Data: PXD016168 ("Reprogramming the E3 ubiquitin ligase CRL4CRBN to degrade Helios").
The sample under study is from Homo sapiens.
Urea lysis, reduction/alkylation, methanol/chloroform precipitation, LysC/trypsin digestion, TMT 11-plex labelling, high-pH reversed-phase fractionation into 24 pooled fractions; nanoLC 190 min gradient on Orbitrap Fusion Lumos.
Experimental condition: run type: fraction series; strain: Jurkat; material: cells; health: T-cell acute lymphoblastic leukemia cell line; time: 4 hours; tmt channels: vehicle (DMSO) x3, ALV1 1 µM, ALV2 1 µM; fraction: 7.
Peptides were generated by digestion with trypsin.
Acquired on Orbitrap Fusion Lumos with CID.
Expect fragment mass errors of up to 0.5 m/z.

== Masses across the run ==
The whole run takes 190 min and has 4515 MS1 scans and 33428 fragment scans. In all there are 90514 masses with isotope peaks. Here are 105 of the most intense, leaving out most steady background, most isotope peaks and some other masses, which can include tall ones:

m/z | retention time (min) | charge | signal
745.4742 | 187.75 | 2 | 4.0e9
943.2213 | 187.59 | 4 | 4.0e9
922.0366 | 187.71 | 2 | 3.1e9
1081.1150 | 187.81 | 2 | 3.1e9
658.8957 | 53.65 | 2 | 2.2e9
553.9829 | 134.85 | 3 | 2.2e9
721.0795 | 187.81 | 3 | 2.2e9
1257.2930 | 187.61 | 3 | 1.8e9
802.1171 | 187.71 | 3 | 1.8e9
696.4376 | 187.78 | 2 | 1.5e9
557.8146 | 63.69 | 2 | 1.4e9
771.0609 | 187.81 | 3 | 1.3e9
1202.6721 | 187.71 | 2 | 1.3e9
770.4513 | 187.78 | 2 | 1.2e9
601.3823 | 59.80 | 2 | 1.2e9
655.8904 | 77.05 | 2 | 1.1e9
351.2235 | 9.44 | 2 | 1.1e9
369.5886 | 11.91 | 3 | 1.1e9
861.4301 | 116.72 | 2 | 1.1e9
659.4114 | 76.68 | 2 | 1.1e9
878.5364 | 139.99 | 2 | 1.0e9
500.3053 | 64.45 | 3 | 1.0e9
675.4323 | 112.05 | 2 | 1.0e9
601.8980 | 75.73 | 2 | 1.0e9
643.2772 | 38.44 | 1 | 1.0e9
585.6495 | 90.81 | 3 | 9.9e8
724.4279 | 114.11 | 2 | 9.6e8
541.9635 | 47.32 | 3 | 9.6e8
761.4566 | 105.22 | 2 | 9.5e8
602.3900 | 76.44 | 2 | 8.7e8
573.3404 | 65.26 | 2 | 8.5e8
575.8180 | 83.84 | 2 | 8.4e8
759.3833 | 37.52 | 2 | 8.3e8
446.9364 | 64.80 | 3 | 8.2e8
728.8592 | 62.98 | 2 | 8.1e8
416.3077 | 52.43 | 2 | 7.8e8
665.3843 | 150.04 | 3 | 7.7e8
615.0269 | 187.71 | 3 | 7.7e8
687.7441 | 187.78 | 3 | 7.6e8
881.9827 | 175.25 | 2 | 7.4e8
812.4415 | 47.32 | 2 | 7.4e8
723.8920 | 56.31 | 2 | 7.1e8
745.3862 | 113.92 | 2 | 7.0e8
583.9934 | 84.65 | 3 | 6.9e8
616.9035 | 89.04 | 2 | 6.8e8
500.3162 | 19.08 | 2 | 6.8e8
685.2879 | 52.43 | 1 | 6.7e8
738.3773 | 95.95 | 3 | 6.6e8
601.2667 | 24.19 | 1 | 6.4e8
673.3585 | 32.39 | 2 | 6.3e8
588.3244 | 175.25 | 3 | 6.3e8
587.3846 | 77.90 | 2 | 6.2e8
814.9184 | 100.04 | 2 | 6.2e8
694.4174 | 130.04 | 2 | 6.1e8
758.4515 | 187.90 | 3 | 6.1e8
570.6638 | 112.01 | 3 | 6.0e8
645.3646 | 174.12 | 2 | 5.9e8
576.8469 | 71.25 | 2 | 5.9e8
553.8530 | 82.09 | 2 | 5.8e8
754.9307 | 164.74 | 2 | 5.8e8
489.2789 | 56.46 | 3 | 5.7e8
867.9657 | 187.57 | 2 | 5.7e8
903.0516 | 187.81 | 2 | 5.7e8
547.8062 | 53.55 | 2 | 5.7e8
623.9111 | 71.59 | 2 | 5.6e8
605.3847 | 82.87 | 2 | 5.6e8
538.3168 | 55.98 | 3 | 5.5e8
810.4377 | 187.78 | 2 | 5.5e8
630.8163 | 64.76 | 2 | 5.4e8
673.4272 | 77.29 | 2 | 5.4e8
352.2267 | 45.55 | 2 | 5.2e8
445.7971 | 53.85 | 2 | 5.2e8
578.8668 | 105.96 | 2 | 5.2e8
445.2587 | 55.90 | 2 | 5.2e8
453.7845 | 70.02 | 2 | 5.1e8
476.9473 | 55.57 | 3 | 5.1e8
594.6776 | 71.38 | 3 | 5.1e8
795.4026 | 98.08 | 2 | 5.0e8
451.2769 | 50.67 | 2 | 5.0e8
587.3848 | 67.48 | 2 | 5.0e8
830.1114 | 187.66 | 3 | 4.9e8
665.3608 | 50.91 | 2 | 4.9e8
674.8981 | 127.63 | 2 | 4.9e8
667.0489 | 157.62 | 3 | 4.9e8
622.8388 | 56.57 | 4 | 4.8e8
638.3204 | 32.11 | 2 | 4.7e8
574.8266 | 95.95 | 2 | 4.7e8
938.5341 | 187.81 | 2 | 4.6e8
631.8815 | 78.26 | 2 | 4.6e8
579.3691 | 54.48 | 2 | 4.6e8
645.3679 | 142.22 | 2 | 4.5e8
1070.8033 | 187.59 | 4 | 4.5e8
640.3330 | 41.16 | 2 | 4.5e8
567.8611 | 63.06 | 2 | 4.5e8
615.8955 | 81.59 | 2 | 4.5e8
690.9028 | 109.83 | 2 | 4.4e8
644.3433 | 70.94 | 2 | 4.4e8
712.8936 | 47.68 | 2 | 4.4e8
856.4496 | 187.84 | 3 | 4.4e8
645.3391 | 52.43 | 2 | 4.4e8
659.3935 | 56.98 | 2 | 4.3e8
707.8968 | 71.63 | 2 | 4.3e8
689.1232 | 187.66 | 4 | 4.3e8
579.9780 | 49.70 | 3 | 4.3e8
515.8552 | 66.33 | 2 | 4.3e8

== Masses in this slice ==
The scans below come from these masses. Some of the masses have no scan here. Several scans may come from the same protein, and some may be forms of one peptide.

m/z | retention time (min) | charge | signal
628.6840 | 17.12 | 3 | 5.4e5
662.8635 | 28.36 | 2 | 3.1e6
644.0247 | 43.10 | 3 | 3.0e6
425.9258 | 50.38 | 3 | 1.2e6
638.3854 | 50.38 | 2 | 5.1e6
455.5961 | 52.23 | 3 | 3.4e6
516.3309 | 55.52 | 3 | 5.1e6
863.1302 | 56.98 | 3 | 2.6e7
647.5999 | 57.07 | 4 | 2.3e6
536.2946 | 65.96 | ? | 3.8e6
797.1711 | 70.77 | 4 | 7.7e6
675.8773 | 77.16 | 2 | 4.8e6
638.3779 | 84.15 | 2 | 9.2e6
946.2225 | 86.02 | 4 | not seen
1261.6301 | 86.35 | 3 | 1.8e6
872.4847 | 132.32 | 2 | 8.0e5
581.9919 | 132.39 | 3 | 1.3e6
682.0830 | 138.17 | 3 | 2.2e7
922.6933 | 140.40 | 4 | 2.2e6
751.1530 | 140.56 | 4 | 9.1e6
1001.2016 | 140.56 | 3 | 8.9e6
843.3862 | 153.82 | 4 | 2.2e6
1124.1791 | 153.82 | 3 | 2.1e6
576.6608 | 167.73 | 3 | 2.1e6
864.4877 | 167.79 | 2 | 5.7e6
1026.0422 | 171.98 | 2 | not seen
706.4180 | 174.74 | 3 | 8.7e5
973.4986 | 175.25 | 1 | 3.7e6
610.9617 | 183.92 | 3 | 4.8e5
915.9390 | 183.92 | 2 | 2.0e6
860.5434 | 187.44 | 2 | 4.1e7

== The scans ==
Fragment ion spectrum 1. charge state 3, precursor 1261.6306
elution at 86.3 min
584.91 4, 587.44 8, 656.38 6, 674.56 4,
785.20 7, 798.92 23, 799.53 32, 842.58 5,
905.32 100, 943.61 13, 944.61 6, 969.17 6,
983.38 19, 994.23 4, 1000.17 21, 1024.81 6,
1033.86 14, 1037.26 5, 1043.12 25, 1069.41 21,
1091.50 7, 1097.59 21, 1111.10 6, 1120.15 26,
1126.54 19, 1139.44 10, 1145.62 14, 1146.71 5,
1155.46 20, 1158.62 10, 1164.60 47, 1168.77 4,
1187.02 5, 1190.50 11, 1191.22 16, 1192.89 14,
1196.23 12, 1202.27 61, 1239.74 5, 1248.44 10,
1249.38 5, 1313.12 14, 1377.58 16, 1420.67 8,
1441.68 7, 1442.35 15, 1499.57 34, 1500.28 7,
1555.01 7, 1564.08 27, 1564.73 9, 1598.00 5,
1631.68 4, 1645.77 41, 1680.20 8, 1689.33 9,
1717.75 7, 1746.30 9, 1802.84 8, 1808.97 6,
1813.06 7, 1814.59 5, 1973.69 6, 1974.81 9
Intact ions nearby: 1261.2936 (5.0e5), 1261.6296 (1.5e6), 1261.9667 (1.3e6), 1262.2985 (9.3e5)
Matched peaks: 587.44 b1 | 674.56 b2 | 785.20 y7 | 799.53 b9++ | 842.58 b4 | 905.32 b11++ | 943.61 b5 | 944.61 b5 isotope | 1069.41 b15++ | 1097.59 b25+++ | 1111.10 b16-H2O++ | 1120.15 b16++ | 1145.62 b27+++ | 1155.46 b17++ | 1158.62 y10 | 1164.60 b28+++ | 1191.22 b18++ | 1202.27 b29+++ | 1239.74 b19-H2O++ | 1313.12 b20++ | 1377.58 b21++ | 1420.67 y25++ | 1442.35 b22++ | 1499.57 b23++ | 1564.08 b24++ | 1598.00 b9 | 1645.77 b25++ or y15 | 1689.33 b26++ | 1717.75 b27++ | 1746.30 b28++ | 1802.84 b29++ | 1973.69 y19 | 1974.81 y19 isotope
Possible peptides:
#1 (tmt)-K(tmt)SPATPQ(deam)AK(tmt)PDGVTATAADEEEDEYSGGLC(cam) (prob. 80%)
#2 (tmt)-K(tmt)SPATPQAK(tmt)PDGVTATAADEEEDEYSGGLC(cam) isolated at M+1 (prob. 10%)
The extra dalton could be deamidation or an isotope peak.
Source protein: Gamma-soluble NSF attachment protein (NAPG, Q99747)

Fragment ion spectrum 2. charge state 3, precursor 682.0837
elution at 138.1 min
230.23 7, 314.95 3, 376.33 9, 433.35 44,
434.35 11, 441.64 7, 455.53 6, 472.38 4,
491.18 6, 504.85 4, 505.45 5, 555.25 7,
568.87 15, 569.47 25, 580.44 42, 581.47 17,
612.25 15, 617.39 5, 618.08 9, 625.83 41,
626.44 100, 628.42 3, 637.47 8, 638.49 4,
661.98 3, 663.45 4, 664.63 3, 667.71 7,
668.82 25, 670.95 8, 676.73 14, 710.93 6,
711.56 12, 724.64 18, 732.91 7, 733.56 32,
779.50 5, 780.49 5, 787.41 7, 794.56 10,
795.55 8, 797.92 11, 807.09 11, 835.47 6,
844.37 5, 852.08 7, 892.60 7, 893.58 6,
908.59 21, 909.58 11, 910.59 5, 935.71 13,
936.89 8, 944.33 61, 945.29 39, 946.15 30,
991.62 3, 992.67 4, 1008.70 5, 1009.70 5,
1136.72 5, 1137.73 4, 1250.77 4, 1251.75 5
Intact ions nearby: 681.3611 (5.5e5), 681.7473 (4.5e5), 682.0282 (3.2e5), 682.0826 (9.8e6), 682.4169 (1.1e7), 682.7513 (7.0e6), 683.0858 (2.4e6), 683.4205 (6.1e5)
Matched peaks: 376.33 y1 | 433.35 y2 | 434.35 y2 isotope | 472.38 b2 | 504.85 b7++ | 580.44 y3 | 581.47 y3 isotope | 625.83 b9++ | 628.42 b3 | 663.45 y4-H2O | 732.91 b11++ | 779.50 b5-NH3 | 794.56 y5 | 797.92 b12-H2O++ or b12-NH3++ | 892.60 b6-NH3 | 908.59 y6 | 991.62 b7-NH3 | 1008.70 b7 | 1136.72 b8 | 1137.73 b8 isotope | 1250.77 b9
Possible peptides:
#1 (tmt)-LERPAIVQNITFGK(tmt) (prob. 99%)
Source protein: Muskelin (MKLN1, Q9UL63)

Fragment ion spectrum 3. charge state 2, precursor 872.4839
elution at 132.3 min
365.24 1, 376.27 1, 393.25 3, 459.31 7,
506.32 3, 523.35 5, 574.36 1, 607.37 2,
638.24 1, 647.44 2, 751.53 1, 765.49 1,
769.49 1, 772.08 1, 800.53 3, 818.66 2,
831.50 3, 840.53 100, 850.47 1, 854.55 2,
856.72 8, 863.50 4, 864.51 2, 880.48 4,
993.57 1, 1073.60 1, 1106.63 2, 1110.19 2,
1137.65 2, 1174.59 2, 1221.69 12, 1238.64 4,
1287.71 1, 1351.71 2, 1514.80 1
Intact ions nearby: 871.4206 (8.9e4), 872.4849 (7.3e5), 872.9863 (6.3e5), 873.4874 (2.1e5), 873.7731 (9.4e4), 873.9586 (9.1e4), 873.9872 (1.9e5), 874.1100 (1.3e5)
Matched peaks: 365.24 a1 | 376.27 y1 | 393.25 b1 | 523.35 y2 | 607.37 b3 | 647.44 b4-NH3 | 751.53 y4 | 765.49 b5 | 880.48 b6 | 993.57 b7 | 1106.63 b8 | 1221.69 b9 | 1238.64 y9
Possible peptides:
#1 (tmt)-YITGTDILDM(ox)K(tmt) (prob. 99%)
Source protein: Transmembrane emp24 domain-containing protein 5 (TMED5, Q9Y3A6)

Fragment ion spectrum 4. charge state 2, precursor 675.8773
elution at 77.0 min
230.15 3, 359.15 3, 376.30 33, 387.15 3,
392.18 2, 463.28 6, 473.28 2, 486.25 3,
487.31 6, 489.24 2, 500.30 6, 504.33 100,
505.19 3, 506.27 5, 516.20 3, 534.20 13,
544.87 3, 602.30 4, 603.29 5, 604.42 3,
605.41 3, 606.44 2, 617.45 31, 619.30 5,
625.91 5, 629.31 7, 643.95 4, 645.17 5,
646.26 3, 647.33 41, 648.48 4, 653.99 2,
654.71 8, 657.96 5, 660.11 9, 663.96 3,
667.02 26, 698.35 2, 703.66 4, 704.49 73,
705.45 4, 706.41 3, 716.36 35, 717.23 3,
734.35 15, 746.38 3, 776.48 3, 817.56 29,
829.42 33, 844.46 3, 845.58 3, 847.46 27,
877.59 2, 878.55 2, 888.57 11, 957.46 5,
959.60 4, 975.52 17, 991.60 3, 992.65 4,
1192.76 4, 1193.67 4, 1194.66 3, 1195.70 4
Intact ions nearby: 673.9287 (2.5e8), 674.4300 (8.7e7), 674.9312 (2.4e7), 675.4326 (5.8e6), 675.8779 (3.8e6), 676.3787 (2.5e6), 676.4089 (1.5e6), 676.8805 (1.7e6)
Matched peaks: 376.30 y1 | 392.18 b3 | 463.28 b4 | 486.25 y2-H2O | 487.31 y2-NH3 | 504.33 y2 | 505.19 y2 isotope | 506.27 a5 | 516.20 b5-H2O | 534.20 b5 | 544.87 y8++ | 617.45 y3 | 619.30 a6 | 629.31 b6-H2O | 647.33 b6 | 648.48 b6 isotope | 667.02 parent-H2O++ | 704.49 y4 | 705.45 y4 isotope | 716.36 b7-H2O | 717.23 b7-H2O isotope | 734.35 b7 | 817.56 y5 | 829.42 b8-H2O | 847.46 b8 | 888.57 y6 | 957.46 b9-H2O | 959.60 y7 | 975.52 b9
Possible peptides:
#1 FDEAALSIQK(tmt) (prob. 99%)
Source protein: Gamma-soluble NSF attachment protein (NAPG, Q99747)

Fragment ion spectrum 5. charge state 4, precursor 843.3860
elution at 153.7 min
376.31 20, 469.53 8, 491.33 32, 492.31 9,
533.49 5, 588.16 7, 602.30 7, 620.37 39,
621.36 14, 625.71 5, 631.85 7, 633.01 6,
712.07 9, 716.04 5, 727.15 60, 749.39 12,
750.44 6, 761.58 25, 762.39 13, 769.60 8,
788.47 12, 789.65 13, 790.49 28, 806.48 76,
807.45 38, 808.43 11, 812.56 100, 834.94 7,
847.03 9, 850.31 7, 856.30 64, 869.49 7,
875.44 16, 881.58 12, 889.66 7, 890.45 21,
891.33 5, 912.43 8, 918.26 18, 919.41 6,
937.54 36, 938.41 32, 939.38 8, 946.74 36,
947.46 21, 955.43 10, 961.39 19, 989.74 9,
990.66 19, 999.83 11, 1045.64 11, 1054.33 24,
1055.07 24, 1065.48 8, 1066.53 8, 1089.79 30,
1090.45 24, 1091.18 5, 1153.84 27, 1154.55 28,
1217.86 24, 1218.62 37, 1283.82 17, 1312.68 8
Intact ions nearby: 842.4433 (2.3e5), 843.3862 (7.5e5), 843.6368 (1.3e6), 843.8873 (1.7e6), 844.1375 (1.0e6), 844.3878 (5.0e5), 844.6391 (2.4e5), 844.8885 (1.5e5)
Matched peaks: 376.31 y1 | 469.53 y6++ | 491.33 y2 | 492.31 y2 isotope | 533.49 y7++ | 620.37 y3 | 621.36 y3 isotope | 631.85 b8++ | 712.07 b9++ | 749.39 y4 | 750.44 y4 isotope | 761.58 b10++ | 806.48 y5 | 807.45 y5 isotope | 937.54 y6 | 946.74 b14++ | 1054.33 b16++ | 1055.07 y17++ | 1065.48 y7 | 1089.79 b17++ | 1090.45 b6 | 1153.84 b18++ | 1217.86 b19++
Possible peptides:
#1 (tmt)-C(cam)DDWFHGDC(cam)VGLSLSQAQQMGEEDK(tmt) (prob. 99%)
Source protein: PHD finger protein 3 (PHF3, Q92576)

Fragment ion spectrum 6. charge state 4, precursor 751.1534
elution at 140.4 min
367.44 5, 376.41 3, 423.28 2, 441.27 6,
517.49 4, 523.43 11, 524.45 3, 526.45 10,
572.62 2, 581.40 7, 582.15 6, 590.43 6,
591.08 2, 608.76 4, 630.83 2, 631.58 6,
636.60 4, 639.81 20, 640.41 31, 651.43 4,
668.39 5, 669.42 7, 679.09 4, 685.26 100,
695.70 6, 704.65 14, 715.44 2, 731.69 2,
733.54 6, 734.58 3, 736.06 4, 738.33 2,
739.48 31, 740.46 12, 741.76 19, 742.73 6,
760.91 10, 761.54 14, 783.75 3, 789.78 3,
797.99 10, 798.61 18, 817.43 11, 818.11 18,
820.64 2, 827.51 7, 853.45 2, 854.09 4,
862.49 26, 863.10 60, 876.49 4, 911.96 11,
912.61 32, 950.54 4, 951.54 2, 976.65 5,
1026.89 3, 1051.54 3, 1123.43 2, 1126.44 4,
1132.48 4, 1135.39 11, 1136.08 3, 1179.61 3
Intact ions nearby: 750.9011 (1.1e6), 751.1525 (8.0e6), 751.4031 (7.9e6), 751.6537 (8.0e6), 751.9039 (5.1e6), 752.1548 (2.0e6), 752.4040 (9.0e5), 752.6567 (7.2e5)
Matched peaks: 376.41 y1 | 523.43 y2 | 524.45 y2 isotope | 526.45 b7++ or y12-H2O+++ | 639.81 b9++ | 640.41 a3 | 668.39 b3 | 704.65 b10++ | 715.44 y4-H2O | 733.54 y4 | 734.58 y4 isotope | 739.48 b4 | 740.46 b4 isotope | 741.76 y11++ | 760.91 b11++ | 797.99 y12++ | 817.43 b12++ | 820.64 y5 | 862.49 y13++ | 911.96 y14++ | 950.54 b6 | 951.54 b6 isotope | 1051.54 b7 | 1135.39 b18++ | 1179.61 b8
Possible peptides:
#1 (tmt)-M(ox)QYAPNTQVEILPQGHESPIFK(tmt) (prob. 99%)
Source protein: Macrophage-capping protein (CAPG, P40121)

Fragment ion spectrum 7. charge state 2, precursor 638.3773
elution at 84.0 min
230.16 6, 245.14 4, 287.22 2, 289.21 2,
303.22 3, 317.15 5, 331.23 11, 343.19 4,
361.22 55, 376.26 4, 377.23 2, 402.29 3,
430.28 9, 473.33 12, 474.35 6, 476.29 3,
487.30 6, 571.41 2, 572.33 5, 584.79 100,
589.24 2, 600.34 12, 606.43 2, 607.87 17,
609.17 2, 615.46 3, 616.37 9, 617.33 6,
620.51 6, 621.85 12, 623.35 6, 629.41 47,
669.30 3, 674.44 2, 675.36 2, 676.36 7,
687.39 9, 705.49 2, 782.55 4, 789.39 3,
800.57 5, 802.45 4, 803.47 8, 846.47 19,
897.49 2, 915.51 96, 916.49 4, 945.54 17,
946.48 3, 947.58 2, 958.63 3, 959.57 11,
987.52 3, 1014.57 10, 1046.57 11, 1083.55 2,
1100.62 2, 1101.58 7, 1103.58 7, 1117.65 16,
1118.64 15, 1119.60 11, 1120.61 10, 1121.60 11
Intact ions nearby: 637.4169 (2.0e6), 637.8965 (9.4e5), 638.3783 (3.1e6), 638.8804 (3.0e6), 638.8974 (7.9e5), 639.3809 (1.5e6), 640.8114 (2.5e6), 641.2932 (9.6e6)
Matched peaks: 245.14 y2-NH3 | 303.22 a1 | 331.23 b1 | 343.19 y3-H2O | 361.22 y3 | 402.29 a2 | 430.28 b2 | 473.33 y9++ | 476.29 y4 | 487.30 b3 | 571.41 y5-H2O | 589.24 y5 | 600.34 b4 | 629.41 parent-H2O++ | 676.36 y6 | 687.39 b5 | 782.55 b6-H2O | 789.39 y7 | 800.57 b6 | 846.47 y8 | 897.49 b7-H2O | 915.51 b7 | 916.49 b7 isotope | 945.54 y9 | 946.48 y9 isotope | 1014.57 b8 | 1083.55 b9-H2O | 1101.58 b9
Possible peptides:
#1 (tmt)-TVGLSLDVSR (prob. 99%)
Source protein: Serine/threonine-protein kinase SMG1 (SMG1, Q96Q15)

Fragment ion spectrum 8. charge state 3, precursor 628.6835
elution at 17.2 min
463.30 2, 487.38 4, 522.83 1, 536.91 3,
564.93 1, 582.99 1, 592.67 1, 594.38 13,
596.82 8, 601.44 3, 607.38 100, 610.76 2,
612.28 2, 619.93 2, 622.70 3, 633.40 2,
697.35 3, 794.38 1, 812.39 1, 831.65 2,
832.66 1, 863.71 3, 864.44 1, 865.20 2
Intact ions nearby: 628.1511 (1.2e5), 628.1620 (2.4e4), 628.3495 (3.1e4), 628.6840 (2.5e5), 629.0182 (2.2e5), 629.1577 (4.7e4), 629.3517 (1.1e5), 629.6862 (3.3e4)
Matched peaks: 463.30 y2 | 487.38 b4++ | 536.91 b5++ | 594.38 b6++ | 697.35 y4 | 812.39 y5
Possible peptides:
#1 (tmt)-QK(tmt)EEVDSM(ox)SK(tmt) (prob. 99%)
Source protein: PHD finger protein 3 (PHF3, Q92576)

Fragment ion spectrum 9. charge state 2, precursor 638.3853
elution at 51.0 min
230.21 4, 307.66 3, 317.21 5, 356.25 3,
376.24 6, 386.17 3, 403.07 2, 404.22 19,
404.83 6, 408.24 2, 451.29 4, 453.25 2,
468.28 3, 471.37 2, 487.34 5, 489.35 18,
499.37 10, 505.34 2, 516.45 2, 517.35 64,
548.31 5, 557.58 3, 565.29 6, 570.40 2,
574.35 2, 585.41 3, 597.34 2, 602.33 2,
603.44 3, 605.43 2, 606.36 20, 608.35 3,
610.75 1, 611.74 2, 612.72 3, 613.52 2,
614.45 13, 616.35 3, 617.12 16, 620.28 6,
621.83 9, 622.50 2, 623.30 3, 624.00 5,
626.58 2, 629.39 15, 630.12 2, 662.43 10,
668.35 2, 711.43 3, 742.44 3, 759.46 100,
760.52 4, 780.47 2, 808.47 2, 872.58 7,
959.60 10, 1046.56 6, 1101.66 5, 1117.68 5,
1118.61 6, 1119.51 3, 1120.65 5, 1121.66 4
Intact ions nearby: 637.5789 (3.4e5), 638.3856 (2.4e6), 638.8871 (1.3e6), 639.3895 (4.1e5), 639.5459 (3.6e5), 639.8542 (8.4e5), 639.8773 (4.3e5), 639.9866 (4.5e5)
Matched peaks: 317.21 b1 | 376.24 a2 | 386.17 b2-H2O | 404.22 b2 | 451.29 y4-NH3 | 468.28 y4 | 489.35 a3 | 499.37 b3-H2O | 517.35 b3 | 548.31 y5-NH3 | 565.29 y5 | 614.45 b4 | 629.39 parent-H2O++ | 662.43 y6 | 711.43 b5 | 742.44 y7-NH3 | 759.46 y7 | 760.52 y7 isotope | 808.47 b6 | 872.58 y8 | 959.60 y9 | 1101.66 b9
Possible peptides:
#1 (tmt)-SSLPPPPPVR (prob. 99%)
Source protein: Amyloid beta A4 precursor protein-binding family B member 1-interacting protein (APBB1IP, Q7Z5R6)

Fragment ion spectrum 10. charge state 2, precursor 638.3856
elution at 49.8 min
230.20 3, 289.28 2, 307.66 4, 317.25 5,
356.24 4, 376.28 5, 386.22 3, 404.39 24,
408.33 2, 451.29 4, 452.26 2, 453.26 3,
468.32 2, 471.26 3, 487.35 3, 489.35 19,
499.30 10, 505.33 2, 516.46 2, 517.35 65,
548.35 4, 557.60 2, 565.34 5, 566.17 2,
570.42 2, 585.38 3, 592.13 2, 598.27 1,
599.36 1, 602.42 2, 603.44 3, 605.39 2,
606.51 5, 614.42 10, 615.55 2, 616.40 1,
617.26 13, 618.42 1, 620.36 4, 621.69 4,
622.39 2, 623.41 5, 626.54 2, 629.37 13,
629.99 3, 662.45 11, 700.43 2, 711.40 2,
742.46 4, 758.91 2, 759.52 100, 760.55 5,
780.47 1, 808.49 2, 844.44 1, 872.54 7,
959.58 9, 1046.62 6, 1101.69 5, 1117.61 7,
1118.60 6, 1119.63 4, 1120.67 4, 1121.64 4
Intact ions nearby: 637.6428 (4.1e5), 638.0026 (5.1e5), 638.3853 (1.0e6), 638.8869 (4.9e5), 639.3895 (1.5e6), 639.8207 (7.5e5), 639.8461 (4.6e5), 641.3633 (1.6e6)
The same precursor as scan 9. The peaks in common include that scan's b6, b9, y4, y5, y6, y7, y8 and y9.
Matched peaks: 289.28 a1 | 317.25 b1 | 376.28 a2 | 386.22 b2-H2O | 404.39 b2 | 451.29 y4-NH3 | 452.26 y4-NH3 isotope | 468.32 y4 | 489.35 a3 | 499.30 b3-H2O | 517.35 b3 | 548.35 y5-NH3 | 565.34 y5 | 566.17 y5 isotope | 614.42 b4 | 615.55 b4 isotope | 629.37 parent-H2O++ | 662.45 y6 | 711.40 b5 | 742.46 y7-NH3 | 759.52 y7 | 760.55 y7 isotope | 808.49 b6 | 872.54 y8 | 959.58 y9 | 1101.69 b9
Possible peptides:
#1 (tmt)-SSLPPPPPVR (prob. 99%)
Source protein: Amyloid beta A4 precursor protein-binding family B member 1-interacting protein (APBB1IP, Q7Z5R6)

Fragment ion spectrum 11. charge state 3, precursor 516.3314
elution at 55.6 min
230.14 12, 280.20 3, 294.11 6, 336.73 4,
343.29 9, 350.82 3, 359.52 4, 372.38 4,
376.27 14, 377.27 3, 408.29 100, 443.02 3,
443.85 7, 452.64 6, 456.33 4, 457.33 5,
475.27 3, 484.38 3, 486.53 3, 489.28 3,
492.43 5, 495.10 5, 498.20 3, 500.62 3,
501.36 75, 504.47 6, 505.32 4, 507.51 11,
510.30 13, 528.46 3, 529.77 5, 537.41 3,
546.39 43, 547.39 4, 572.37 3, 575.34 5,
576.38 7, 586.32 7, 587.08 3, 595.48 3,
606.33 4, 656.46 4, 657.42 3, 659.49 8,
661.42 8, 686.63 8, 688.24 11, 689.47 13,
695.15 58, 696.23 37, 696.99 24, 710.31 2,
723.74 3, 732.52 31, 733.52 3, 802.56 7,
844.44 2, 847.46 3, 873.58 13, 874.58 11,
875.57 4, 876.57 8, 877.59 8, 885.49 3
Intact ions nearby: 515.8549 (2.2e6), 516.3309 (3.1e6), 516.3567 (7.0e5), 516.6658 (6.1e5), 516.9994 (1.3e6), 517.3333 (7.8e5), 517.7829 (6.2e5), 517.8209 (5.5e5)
Matched peaks: 343.29 b1 | 376.27 y1 | 377.27 y1 isotope | 408.29 b3++ | 489.28 y2 | 501.36 b5++ | 510.30 parent-H2O+++ | 546.39 y3 | 547.39 y3 isotope | 732.52 y5 | 733.52 y5 isotope | 847.46 y6
Possible peptides:
#1 (tmt)-IK(tmt)DEGGLK(tmt) (prob. 95%)
Source protein: Chromodomain-helicase-DNA-binding protein 9 (CHD9, Q3L8U1)

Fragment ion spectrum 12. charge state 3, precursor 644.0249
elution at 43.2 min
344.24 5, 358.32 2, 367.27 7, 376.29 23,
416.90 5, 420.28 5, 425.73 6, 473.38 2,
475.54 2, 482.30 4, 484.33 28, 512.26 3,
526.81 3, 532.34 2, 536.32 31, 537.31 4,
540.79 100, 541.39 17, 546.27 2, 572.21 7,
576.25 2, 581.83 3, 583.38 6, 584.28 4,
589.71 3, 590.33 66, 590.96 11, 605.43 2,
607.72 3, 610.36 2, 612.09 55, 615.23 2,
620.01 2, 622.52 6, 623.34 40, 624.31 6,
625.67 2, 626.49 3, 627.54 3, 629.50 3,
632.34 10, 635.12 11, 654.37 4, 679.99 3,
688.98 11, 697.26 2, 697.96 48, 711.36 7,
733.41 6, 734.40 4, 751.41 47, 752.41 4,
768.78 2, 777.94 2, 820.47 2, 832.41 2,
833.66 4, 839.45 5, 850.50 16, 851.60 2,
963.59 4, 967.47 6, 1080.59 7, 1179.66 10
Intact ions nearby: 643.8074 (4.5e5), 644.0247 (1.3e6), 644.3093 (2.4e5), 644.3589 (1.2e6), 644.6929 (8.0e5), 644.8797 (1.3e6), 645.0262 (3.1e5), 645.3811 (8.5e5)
Matched peaks: 344.24 b1 | 358.32 y1-H2O | 376.29 y1 | 420.28 b6++ | 425.73 y5++ | 482.30 y6++ | 484.33 a3 or b7++ | 512.26 b3 | 536.32 y2 | 540.79 b8++ | 546.27 y7++ | 583.38 b4 | 590.33 b9++ | 605.43 y3-H2O | 610.36 y8++ | 623.34 y3 | 624.31 y3 isotope | 654.37 b10++ | 688.98 b11-H2O++ | 697.96 b11++ | 711.36 b5 | 733.41 y4-H2O | 751.41 y4 | 752.41 y4 isotope | 777.94 b12++ | 839.45 b6 | 850.50 y5 | 851.60 y5 isotope | 963.59 y6 | 967.47 b7 | 1080.59 b8 | 1179.66 b9
Possible peptides:
#1 (tmt)-NPAAQQQLVQSC(cam)K(tmt) (prob. 99%)
Source protein: Talin-2 (TLN2, Q9Y4G6)

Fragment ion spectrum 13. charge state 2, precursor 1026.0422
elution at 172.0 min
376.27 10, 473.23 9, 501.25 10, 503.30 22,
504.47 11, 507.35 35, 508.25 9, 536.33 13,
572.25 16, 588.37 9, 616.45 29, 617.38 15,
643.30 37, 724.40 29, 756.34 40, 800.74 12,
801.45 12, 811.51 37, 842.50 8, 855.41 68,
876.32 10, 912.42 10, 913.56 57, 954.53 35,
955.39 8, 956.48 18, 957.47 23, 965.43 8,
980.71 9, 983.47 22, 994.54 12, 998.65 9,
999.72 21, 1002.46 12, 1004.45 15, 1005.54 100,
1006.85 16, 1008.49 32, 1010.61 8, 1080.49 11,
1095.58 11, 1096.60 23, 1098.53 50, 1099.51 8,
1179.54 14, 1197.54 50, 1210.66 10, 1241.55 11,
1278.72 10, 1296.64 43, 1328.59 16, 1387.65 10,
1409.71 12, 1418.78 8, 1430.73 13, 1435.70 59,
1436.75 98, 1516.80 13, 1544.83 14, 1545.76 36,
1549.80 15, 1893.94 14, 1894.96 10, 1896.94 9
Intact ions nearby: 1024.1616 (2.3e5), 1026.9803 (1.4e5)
Matched peaks: 376.27 y1 | 503.30 b2 | 507.35 y2 | 508.25 y2 isotope | 588.37 a3 | 616.45 b3 | 617.38 b3 isotope | 956.48 b6 | 1095.58 y7 | 1098.53 b7-H2O | 1210.66 y8 | 1418.78 y10-NH3 | 1435.70 y10 | 1516.80 a11 | 1544.83 b11
Possible peptides:
#1 (tmt)-SWLPQN(deam)C(cam)TLVDMK(tmt) (prob. 30%)
#2 (tmt)-SWLPQ(deam)NC(cam)TLVDMK(tmt) (prob. 10%)
Too few site-determining ions to place the modification firmly.
Source protein: Bifunctional phosphoribosylaminoimidazole carboxylase/phosphoribosylaminoimidazole succinocarboxamide synthetase (PAICS, P22234), if the peptide is right

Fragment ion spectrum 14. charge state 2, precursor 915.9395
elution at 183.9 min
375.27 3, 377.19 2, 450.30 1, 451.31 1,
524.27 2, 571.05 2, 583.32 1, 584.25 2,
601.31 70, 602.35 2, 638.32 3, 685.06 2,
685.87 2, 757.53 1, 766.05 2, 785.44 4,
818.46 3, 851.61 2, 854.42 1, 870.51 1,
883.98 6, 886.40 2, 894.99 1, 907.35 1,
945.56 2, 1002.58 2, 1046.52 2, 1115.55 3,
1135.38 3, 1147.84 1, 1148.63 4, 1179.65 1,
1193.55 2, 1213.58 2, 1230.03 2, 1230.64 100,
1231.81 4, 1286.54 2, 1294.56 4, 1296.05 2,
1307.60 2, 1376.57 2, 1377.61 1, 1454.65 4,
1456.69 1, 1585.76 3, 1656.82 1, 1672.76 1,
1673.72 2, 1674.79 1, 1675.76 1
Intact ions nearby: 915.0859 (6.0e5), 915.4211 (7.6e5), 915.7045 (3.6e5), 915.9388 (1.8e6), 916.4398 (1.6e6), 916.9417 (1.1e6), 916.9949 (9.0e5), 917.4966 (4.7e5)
Matched peaks: 375.27 y3 | 584.25 y5-NH3 | 601.31 y5 | 602.35 y5 isotope | 638.32 b3 | 785.44 b4 | 945.56 b5 | 1046.52 y9 | 1115.55 b7 | 1193.55 y10 | 1213.58 b8-NH3 | 1230.64 b8 | 1231.81 b8 isotope | 1307.60 y11 | 1454.65 y12 | 1456.69 b10 | 1585.76 b11 | 1656.82 b12
Possible peptides:
#1 (tmt)-FFNFC(cam)GLDPEEAR (prob. 99%)
Source protein: Protein FAM110A (FAM110A, Q9BQ89)

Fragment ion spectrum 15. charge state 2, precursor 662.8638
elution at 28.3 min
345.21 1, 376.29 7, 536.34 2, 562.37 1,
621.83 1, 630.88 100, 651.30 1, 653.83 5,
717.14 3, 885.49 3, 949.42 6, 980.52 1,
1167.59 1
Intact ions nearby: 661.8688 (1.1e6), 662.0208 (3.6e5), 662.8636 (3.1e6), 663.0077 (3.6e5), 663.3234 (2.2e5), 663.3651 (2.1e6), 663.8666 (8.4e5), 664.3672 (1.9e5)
Matched peaks: 345.21 b1 | 376.29 y1 | 562.37 y3 | 653.83 parent-H2O++ | 949.42 b7 | 980.52 y7
Possible peptides:
#1 (tmt)-DTM(ox)GIADK(tmt) (prob. 90%)
Source protein: PHD finger protein 3 (PHF3, Q92576)

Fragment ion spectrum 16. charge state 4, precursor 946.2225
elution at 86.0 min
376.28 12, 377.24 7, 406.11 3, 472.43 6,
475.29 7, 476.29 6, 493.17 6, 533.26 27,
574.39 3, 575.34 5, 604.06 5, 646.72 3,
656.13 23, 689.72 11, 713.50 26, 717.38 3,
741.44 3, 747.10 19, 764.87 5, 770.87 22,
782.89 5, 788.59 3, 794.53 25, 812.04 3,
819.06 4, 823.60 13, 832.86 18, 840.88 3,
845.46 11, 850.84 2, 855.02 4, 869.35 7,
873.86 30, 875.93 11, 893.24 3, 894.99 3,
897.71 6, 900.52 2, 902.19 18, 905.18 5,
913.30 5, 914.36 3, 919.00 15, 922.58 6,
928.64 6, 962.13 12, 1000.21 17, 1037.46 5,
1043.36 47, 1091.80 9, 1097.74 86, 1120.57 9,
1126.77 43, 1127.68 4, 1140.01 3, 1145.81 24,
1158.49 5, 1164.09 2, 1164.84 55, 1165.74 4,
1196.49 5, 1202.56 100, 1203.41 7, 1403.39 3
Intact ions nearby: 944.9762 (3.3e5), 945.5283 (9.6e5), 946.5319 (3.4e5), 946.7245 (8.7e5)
Matched peaks: 406.11 y4 | 472.43 b5++ | 475.29 y5-H2O | 493.17 y5 | 656.13 y6 | 713.50 b15+++ | 747.10 b16+++ | 770.87 b17+++ | 794.53 b18+++ | 832.86 b19+++ | 875.93 b20+++ | 905.18 b11++ | 1000.21 b23+++ | 1043.36 b24+++ | 1158.49 y10
Possible peptides:
#1 (tmt)-K(tmt)SPATPQAK(tmt)PDGVTATAADEEEDEYSGGLC(cam) (prob. 99%)
Source protein: Gamma-soluble NSF attachment protein (NAPG, Q99747)

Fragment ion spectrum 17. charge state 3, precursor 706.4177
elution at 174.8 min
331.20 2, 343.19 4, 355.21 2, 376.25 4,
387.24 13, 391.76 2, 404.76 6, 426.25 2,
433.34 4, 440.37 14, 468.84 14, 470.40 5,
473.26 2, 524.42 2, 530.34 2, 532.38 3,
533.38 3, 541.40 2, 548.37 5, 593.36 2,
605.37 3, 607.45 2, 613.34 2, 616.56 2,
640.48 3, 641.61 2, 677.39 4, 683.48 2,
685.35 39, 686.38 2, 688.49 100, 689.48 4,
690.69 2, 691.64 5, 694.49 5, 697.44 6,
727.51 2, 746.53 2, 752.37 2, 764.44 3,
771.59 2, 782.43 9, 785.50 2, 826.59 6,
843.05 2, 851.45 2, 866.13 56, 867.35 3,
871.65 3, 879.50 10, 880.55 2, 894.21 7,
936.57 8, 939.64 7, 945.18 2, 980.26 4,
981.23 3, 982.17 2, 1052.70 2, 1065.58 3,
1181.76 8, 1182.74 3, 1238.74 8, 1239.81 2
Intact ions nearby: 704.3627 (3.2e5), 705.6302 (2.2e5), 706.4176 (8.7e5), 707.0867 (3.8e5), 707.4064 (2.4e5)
Matched peaks: 331.20 b1 | 343.19 y4++ | 376.25 y1 | 391.76 y5++ | 433.34 y2 | 440.37 y6++ | 468.84 y7++ | 533.38 y8++ | 541.40 b3 | 548.37 y3 | 640.48 b4 | 685.35 y4 | 686.38 y4 isotope | 727.51 b5 | 764.44 y5-H2O | 782.43 y5 | 785.50 b13++ | 826.59 b6 | 843.05 b14++ | 871.65 b15++ | 879.50 y6 | 880.55 y6 isotope | 894.21 y15++ | 936.57 y7 | 939.64 b7 | 1052.70 b8 | 1065.58 y8 | 1181.76 b9 | 1182.74 b9 isotope | 1238.74 b10 | 1239.81 b10 isotope
Possible peptides:
#1 (tmt)-TPLVSVLLEGPPHS(fo)GK(tmt) (prob. 90%)
Source protein: Vesicle-fusing ATPase (NSF, P46459)

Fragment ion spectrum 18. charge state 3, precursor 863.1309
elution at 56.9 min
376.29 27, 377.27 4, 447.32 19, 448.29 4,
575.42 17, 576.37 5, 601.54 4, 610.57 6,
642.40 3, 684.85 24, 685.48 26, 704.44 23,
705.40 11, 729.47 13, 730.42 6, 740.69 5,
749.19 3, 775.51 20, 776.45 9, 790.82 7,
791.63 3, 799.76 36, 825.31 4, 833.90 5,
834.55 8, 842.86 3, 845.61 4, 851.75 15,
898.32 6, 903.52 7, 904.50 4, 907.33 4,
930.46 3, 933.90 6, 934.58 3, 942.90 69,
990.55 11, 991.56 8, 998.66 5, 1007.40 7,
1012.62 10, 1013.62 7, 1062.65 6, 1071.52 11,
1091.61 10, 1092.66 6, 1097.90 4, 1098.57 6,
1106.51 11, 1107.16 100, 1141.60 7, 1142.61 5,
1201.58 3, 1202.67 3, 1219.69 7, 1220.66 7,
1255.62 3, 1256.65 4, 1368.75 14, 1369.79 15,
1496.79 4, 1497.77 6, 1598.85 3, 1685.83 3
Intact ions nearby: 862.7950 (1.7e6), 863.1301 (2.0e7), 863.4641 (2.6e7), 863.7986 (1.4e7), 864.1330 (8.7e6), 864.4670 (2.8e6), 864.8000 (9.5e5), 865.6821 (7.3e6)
Matched peaks: 376.29 y1 | 377.27 y1 isotope | 447.32 y2 | 448.29 y2 isotope | 575.42 y3 | 576.37 y3 isotope | 642.40 b4 | 684.85 b11++ | 704.44 y4 | 705.40 y4 isotope | 729.47 b5 | 730.42 b5 isotope | 775.51 y5 | 776.45 y5 isotope | 799.76 b13++ | 842.86 b14++ | 903.52 y6 | 904.50 y6 isotope | 930.46 y15++ | 942.90 b16++ | 990.55 y7 | 991.56 y7 isotope | 1012.62 b8 | 1013.62 b8 isotope | 1071.52 b18++ | 1091.61 y8 | 1092.66 y8 isotope | 1106.51 b19++ | 1141.60 b9 | 1142.61 b9 isotope | 1201.58 y9-H2O | 1202.67 y9-NH3 | 1219.69 y9 | 1255.62 b10 | 1368.75 b11 | 1369.79 b11 isotope | 1496.79 b12
Possible peptides:
#1 (tmt)-VAQNSPSVENIQTSQAEQAK(tmt) (prob. 99%)
Source protein: PHD finger protein 3 (PHF3, Q92576)

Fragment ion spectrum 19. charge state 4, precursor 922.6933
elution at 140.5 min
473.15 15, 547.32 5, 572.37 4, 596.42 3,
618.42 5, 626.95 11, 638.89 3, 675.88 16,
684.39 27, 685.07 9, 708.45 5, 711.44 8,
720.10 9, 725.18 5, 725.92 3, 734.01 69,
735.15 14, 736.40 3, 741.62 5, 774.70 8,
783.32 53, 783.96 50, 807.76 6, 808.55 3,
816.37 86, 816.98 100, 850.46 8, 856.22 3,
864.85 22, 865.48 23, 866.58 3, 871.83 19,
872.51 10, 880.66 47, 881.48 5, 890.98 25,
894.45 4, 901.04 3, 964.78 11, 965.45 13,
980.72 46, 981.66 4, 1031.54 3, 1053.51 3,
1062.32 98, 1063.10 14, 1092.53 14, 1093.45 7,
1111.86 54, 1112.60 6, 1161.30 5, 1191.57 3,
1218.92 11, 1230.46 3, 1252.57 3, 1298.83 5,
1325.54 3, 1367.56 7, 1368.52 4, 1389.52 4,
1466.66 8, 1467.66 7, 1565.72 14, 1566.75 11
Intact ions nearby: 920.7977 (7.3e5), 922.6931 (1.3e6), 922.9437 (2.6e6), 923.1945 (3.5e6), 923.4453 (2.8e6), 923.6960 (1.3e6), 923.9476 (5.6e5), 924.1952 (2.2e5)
Matched peaks: 572.37 b3 | 596.42 y7++ | 618.42 y3 | 626.95 b8++ | 684.39 b9++ | 711.44 y9++ | 734.01 b10++ | 741.62 y16+++ | 774.70 y17+++ | 783.32 b11++ | 816.37 y11++ | 850.46 b5 | 864.85 b12++ | 880.66 y12++ | 894.45 y5 | 980.72 y14++ | 1031.54 y6 | 1062.32 y15++ | 1092.53 b7 | 1093.45 b7 isotope | 1111.86 y16++ | 1161.30 y17++ | 1191.57 y7 | 1218.92 y18++ | 1252.57 b8 | 1298.83 y19++ | 1367.56 b9 | 1368.52 b9 isotope | 1466.66 b10 | 1467.66 b10 isotope | 1565.72 b11 | 1566.75 b11 isotope
Possible peptides:
#1 (tmt)-INDYDNQC(cam)DVVYISQPITEC(cam)HFENQK(tmt) (prob. 99%)
Source protein: Isoform 3 of Ligand-dependent corepressor (LCOR, Q96JN0-3)

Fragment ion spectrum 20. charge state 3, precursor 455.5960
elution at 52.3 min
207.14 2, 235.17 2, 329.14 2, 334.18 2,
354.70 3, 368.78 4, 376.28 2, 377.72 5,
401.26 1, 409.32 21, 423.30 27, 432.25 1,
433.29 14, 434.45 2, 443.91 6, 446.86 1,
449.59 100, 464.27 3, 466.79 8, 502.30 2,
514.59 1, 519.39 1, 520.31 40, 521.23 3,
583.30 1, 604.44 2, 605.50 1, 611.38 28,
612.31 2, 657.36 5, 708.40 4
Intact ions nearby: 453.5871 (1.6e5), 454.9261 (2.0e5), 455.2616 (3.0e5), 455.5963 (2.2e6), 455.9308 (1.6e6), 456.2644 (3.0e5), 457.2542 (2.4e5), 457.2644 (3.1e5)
Matched peaks: 354.70 b4++ | 368.78 y5-H2O++ | 377.72 y5++ | 423.30 b5++ | 433.29 y2 | 434.45 y2 isotope | 449.59 parent-H2O+++ | 464.27 b2 | 466.79 b6++ | 520.31 y3 | 521.23 y3 isotope | 611.38 b3 | 612.31 b3 isotope | 657.36 y4 | 708.40 b4
Possible peptides:
#1 (tmt)-SFFPHSGK(tmt) (prob. 99%)
Source protein: Uncharacterized protein C8orf76 (C8orf76, Q96K31) (or a close relative)

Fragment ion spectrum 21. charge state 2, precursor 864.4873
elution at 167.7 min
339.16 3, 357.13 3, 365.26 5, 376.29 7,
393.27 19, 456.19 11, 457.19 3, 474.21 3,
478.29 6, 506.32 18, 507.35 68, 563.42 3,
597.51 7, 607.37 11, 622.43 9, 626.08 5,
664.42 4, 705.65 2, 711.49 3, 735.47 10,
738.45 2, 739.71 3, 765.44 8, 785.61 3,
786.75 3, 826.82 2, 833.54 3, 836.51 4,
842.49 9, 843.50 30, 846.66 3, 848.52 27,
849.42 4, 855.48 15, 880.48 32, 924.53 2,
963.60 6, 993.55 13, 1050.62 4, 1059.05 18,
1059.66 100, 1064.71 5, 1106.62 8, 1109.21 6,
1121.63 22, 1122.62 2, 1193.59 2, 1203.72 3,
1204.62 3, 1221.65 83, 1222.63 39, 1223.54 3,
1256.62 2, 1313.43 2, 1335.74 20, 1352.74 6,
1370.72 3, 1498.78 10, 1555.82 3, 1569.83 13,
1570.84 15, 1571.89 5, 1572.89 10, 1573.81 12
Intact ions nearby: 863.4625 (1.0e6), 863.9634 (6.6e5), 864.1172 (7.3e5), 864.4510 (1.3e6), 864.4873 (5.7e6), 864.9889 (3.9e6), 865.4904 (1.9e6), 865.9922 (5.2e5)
Relative to scan 3, this peptide measures about 15.99 Da lighter. Recurring here: that scan's b1, b3, b5, b6, b7, b8, b9 and y1. Moved by the same mass: scan 3's y2 to 507.35, y4 to 735.47, y9 to 1222.63.
Matched peaks: 365.26 a1 | 376.29 y1 | 393.27 b1 | 478.29 a2 | 506.32 b2 | 507.35 y2 | 607.37 b3 | 622.43 y3 | 664.42 b4 | 735.47 y4 | 765.44 b5 | 848.52 y5 | 849.42 y5 isotope | 855.48 parent-H2O++ | 880.48 b6 | 963.60 y6 | 993.55 b7 | 1064.71 y7 | 1106.62 b8 | 1121.63 y8 | 1122.62 y8 isotope | 1193.59 a9 | 1203.72 b9-H2O | 1221.65 b9 | 1222.63 y9 | 1223.54 y9 isotope | 1335.74 y10 | 1352.74 b10
Possible peptides:
#1 (tmt)-YITGTDILDMK(tmt) (prob. 99%)
Source protein: Transmembrane emp24 domain-containing protein 5 (TMED5, Q9Y3A6)

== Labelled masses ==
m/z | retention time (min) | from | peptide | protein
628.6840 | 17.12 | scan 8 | (tmt)-QK(tmt)EEVDSM(ox)SK(tmt) | PHF3
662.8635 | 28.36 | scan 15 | (tmt)-DTM(ox)GIADK(tmt) | PHF3
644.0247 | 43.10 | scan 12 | (tmt)-NPAAQQQLVQSC(cam)K(tmt) | TLN2
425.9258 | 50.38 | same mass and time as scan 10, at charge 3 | (tmt)-SSLPPPPPVR | APBB1IP
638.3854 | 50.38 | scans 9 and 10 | (tmt)-SSLPPPPPVR | APBB1IP
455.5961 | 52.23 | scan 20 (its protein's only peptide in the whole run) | (tmt)-SFFPHSGK(tmt) | C8orf76 (or a close relative) (rests on one peptide)
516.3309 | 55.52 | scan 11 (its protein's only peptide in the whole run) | (tmt)-IK(tmt)DEGGLK(tmt) | CHD9 (rests on one peptide)
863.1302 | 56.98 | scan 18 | (tmt)-VAQNSPSVENIQTSQAEQAK(tmt) | PHF3
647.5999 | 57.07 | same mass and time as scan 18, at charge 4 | (tmt)-VAQNSPSVENIQTSQAEQAK(tmt) | PHF3
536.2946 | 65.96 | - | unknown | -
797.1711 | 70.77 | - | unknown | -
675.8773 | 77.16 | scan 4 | FDEAALSIQK(tmt) | NAPG
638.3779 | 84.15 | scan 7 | (tmt)-TVGLSLDVSR | SMG1
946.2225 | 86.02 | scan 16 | (tmt)-K(tmt)SPATPQAK(tmt)PDGVTATAADEEEDEYSGGLC(cam) | NAPG
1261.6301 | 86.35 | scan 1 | (tmt)-K(tmt)SPATPQ(deam)AK(tmt)PDGVTATAADEEEDEYSGGLC(cam) (uncertain) | NAPG
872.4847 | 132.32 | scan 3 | (tmt)-YITGTDILDM(ox)K(tmt) | TMED5
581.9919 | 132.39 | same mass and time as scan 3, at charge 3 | (tmt)-YITGTDILDM(ox)K(tmt) | TMED5
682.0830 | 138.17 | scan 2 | (tmt)-LERPAIVQNITFGK(tmt) | MKLN1
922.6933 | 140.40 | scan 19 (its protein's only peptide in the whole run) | (tmt)-INDYDNQC(cam)DVVYISQPITEC(cam)HFENQK(tmt) | LCOR (rests on one peptide)
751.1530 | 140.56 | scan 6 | (tmt)-M(ox)QYAPNTQVEILPQGHESPIFK(tmt) | CAPG
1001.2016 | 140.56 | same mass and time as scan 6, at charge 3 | (tmt)-M(ox)QYAPNTQVEILPQGHESPIFK(tmt) | CAPG
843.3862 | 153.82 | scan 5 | (tmt)-C(cam)DDWFHGDC(cam)VGLSLSQAQQMGEEDK(tmt) | PHF3
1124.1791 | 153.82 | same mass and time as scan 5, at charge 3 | (tmt)-C(cam)DDWFHGDC(cam)VGLSLSQAQQMGEEDK(tmt) | PHF3
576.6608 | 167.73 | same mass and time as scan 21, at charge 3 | (tmt)-YITGTDILDMK(tmt) | TMED5
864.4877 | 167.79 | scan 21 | (tmt)-YITGTDILDMK(tmt) | TMED5
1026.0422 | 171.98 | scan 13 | (tmt)-SWLPQN(deam)C(cam)TLVDMK(tmt) (only a guess) | PAICS, if the peptide is right
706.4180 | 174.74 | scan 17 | (tmt)-TPLVSVLLEGPPHS(fo)GK(tmt) | NSF
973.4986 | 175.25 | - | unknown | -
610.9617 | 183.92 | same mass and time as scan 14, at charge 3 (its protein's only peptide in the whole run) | (tmt)-FFNFC(cam)GLDPEEAR | FAM110A (rests on one peptide)
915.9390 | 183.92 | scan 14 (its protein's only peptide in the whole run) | (tmt)-FFNFC(cam)GLDPEEAR | FAM110A (rests on one peptide)
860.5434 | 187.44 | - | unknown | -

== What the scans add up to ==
- Scans 1, 4 and 16: 2 peptides of Gamma-soluble NSF attachment protein (NAPG, Q99747). These scans cover residues 170-179 and 283-312 of its 312 residues.
- Scans 5, 8, 15 and 18: 4 peptides of PHD finger protein 3 (PHF3, Q92576). These scans cover residues 379-386, 738-762, 1094-1103 and 1718-1737 of its 2039 residues.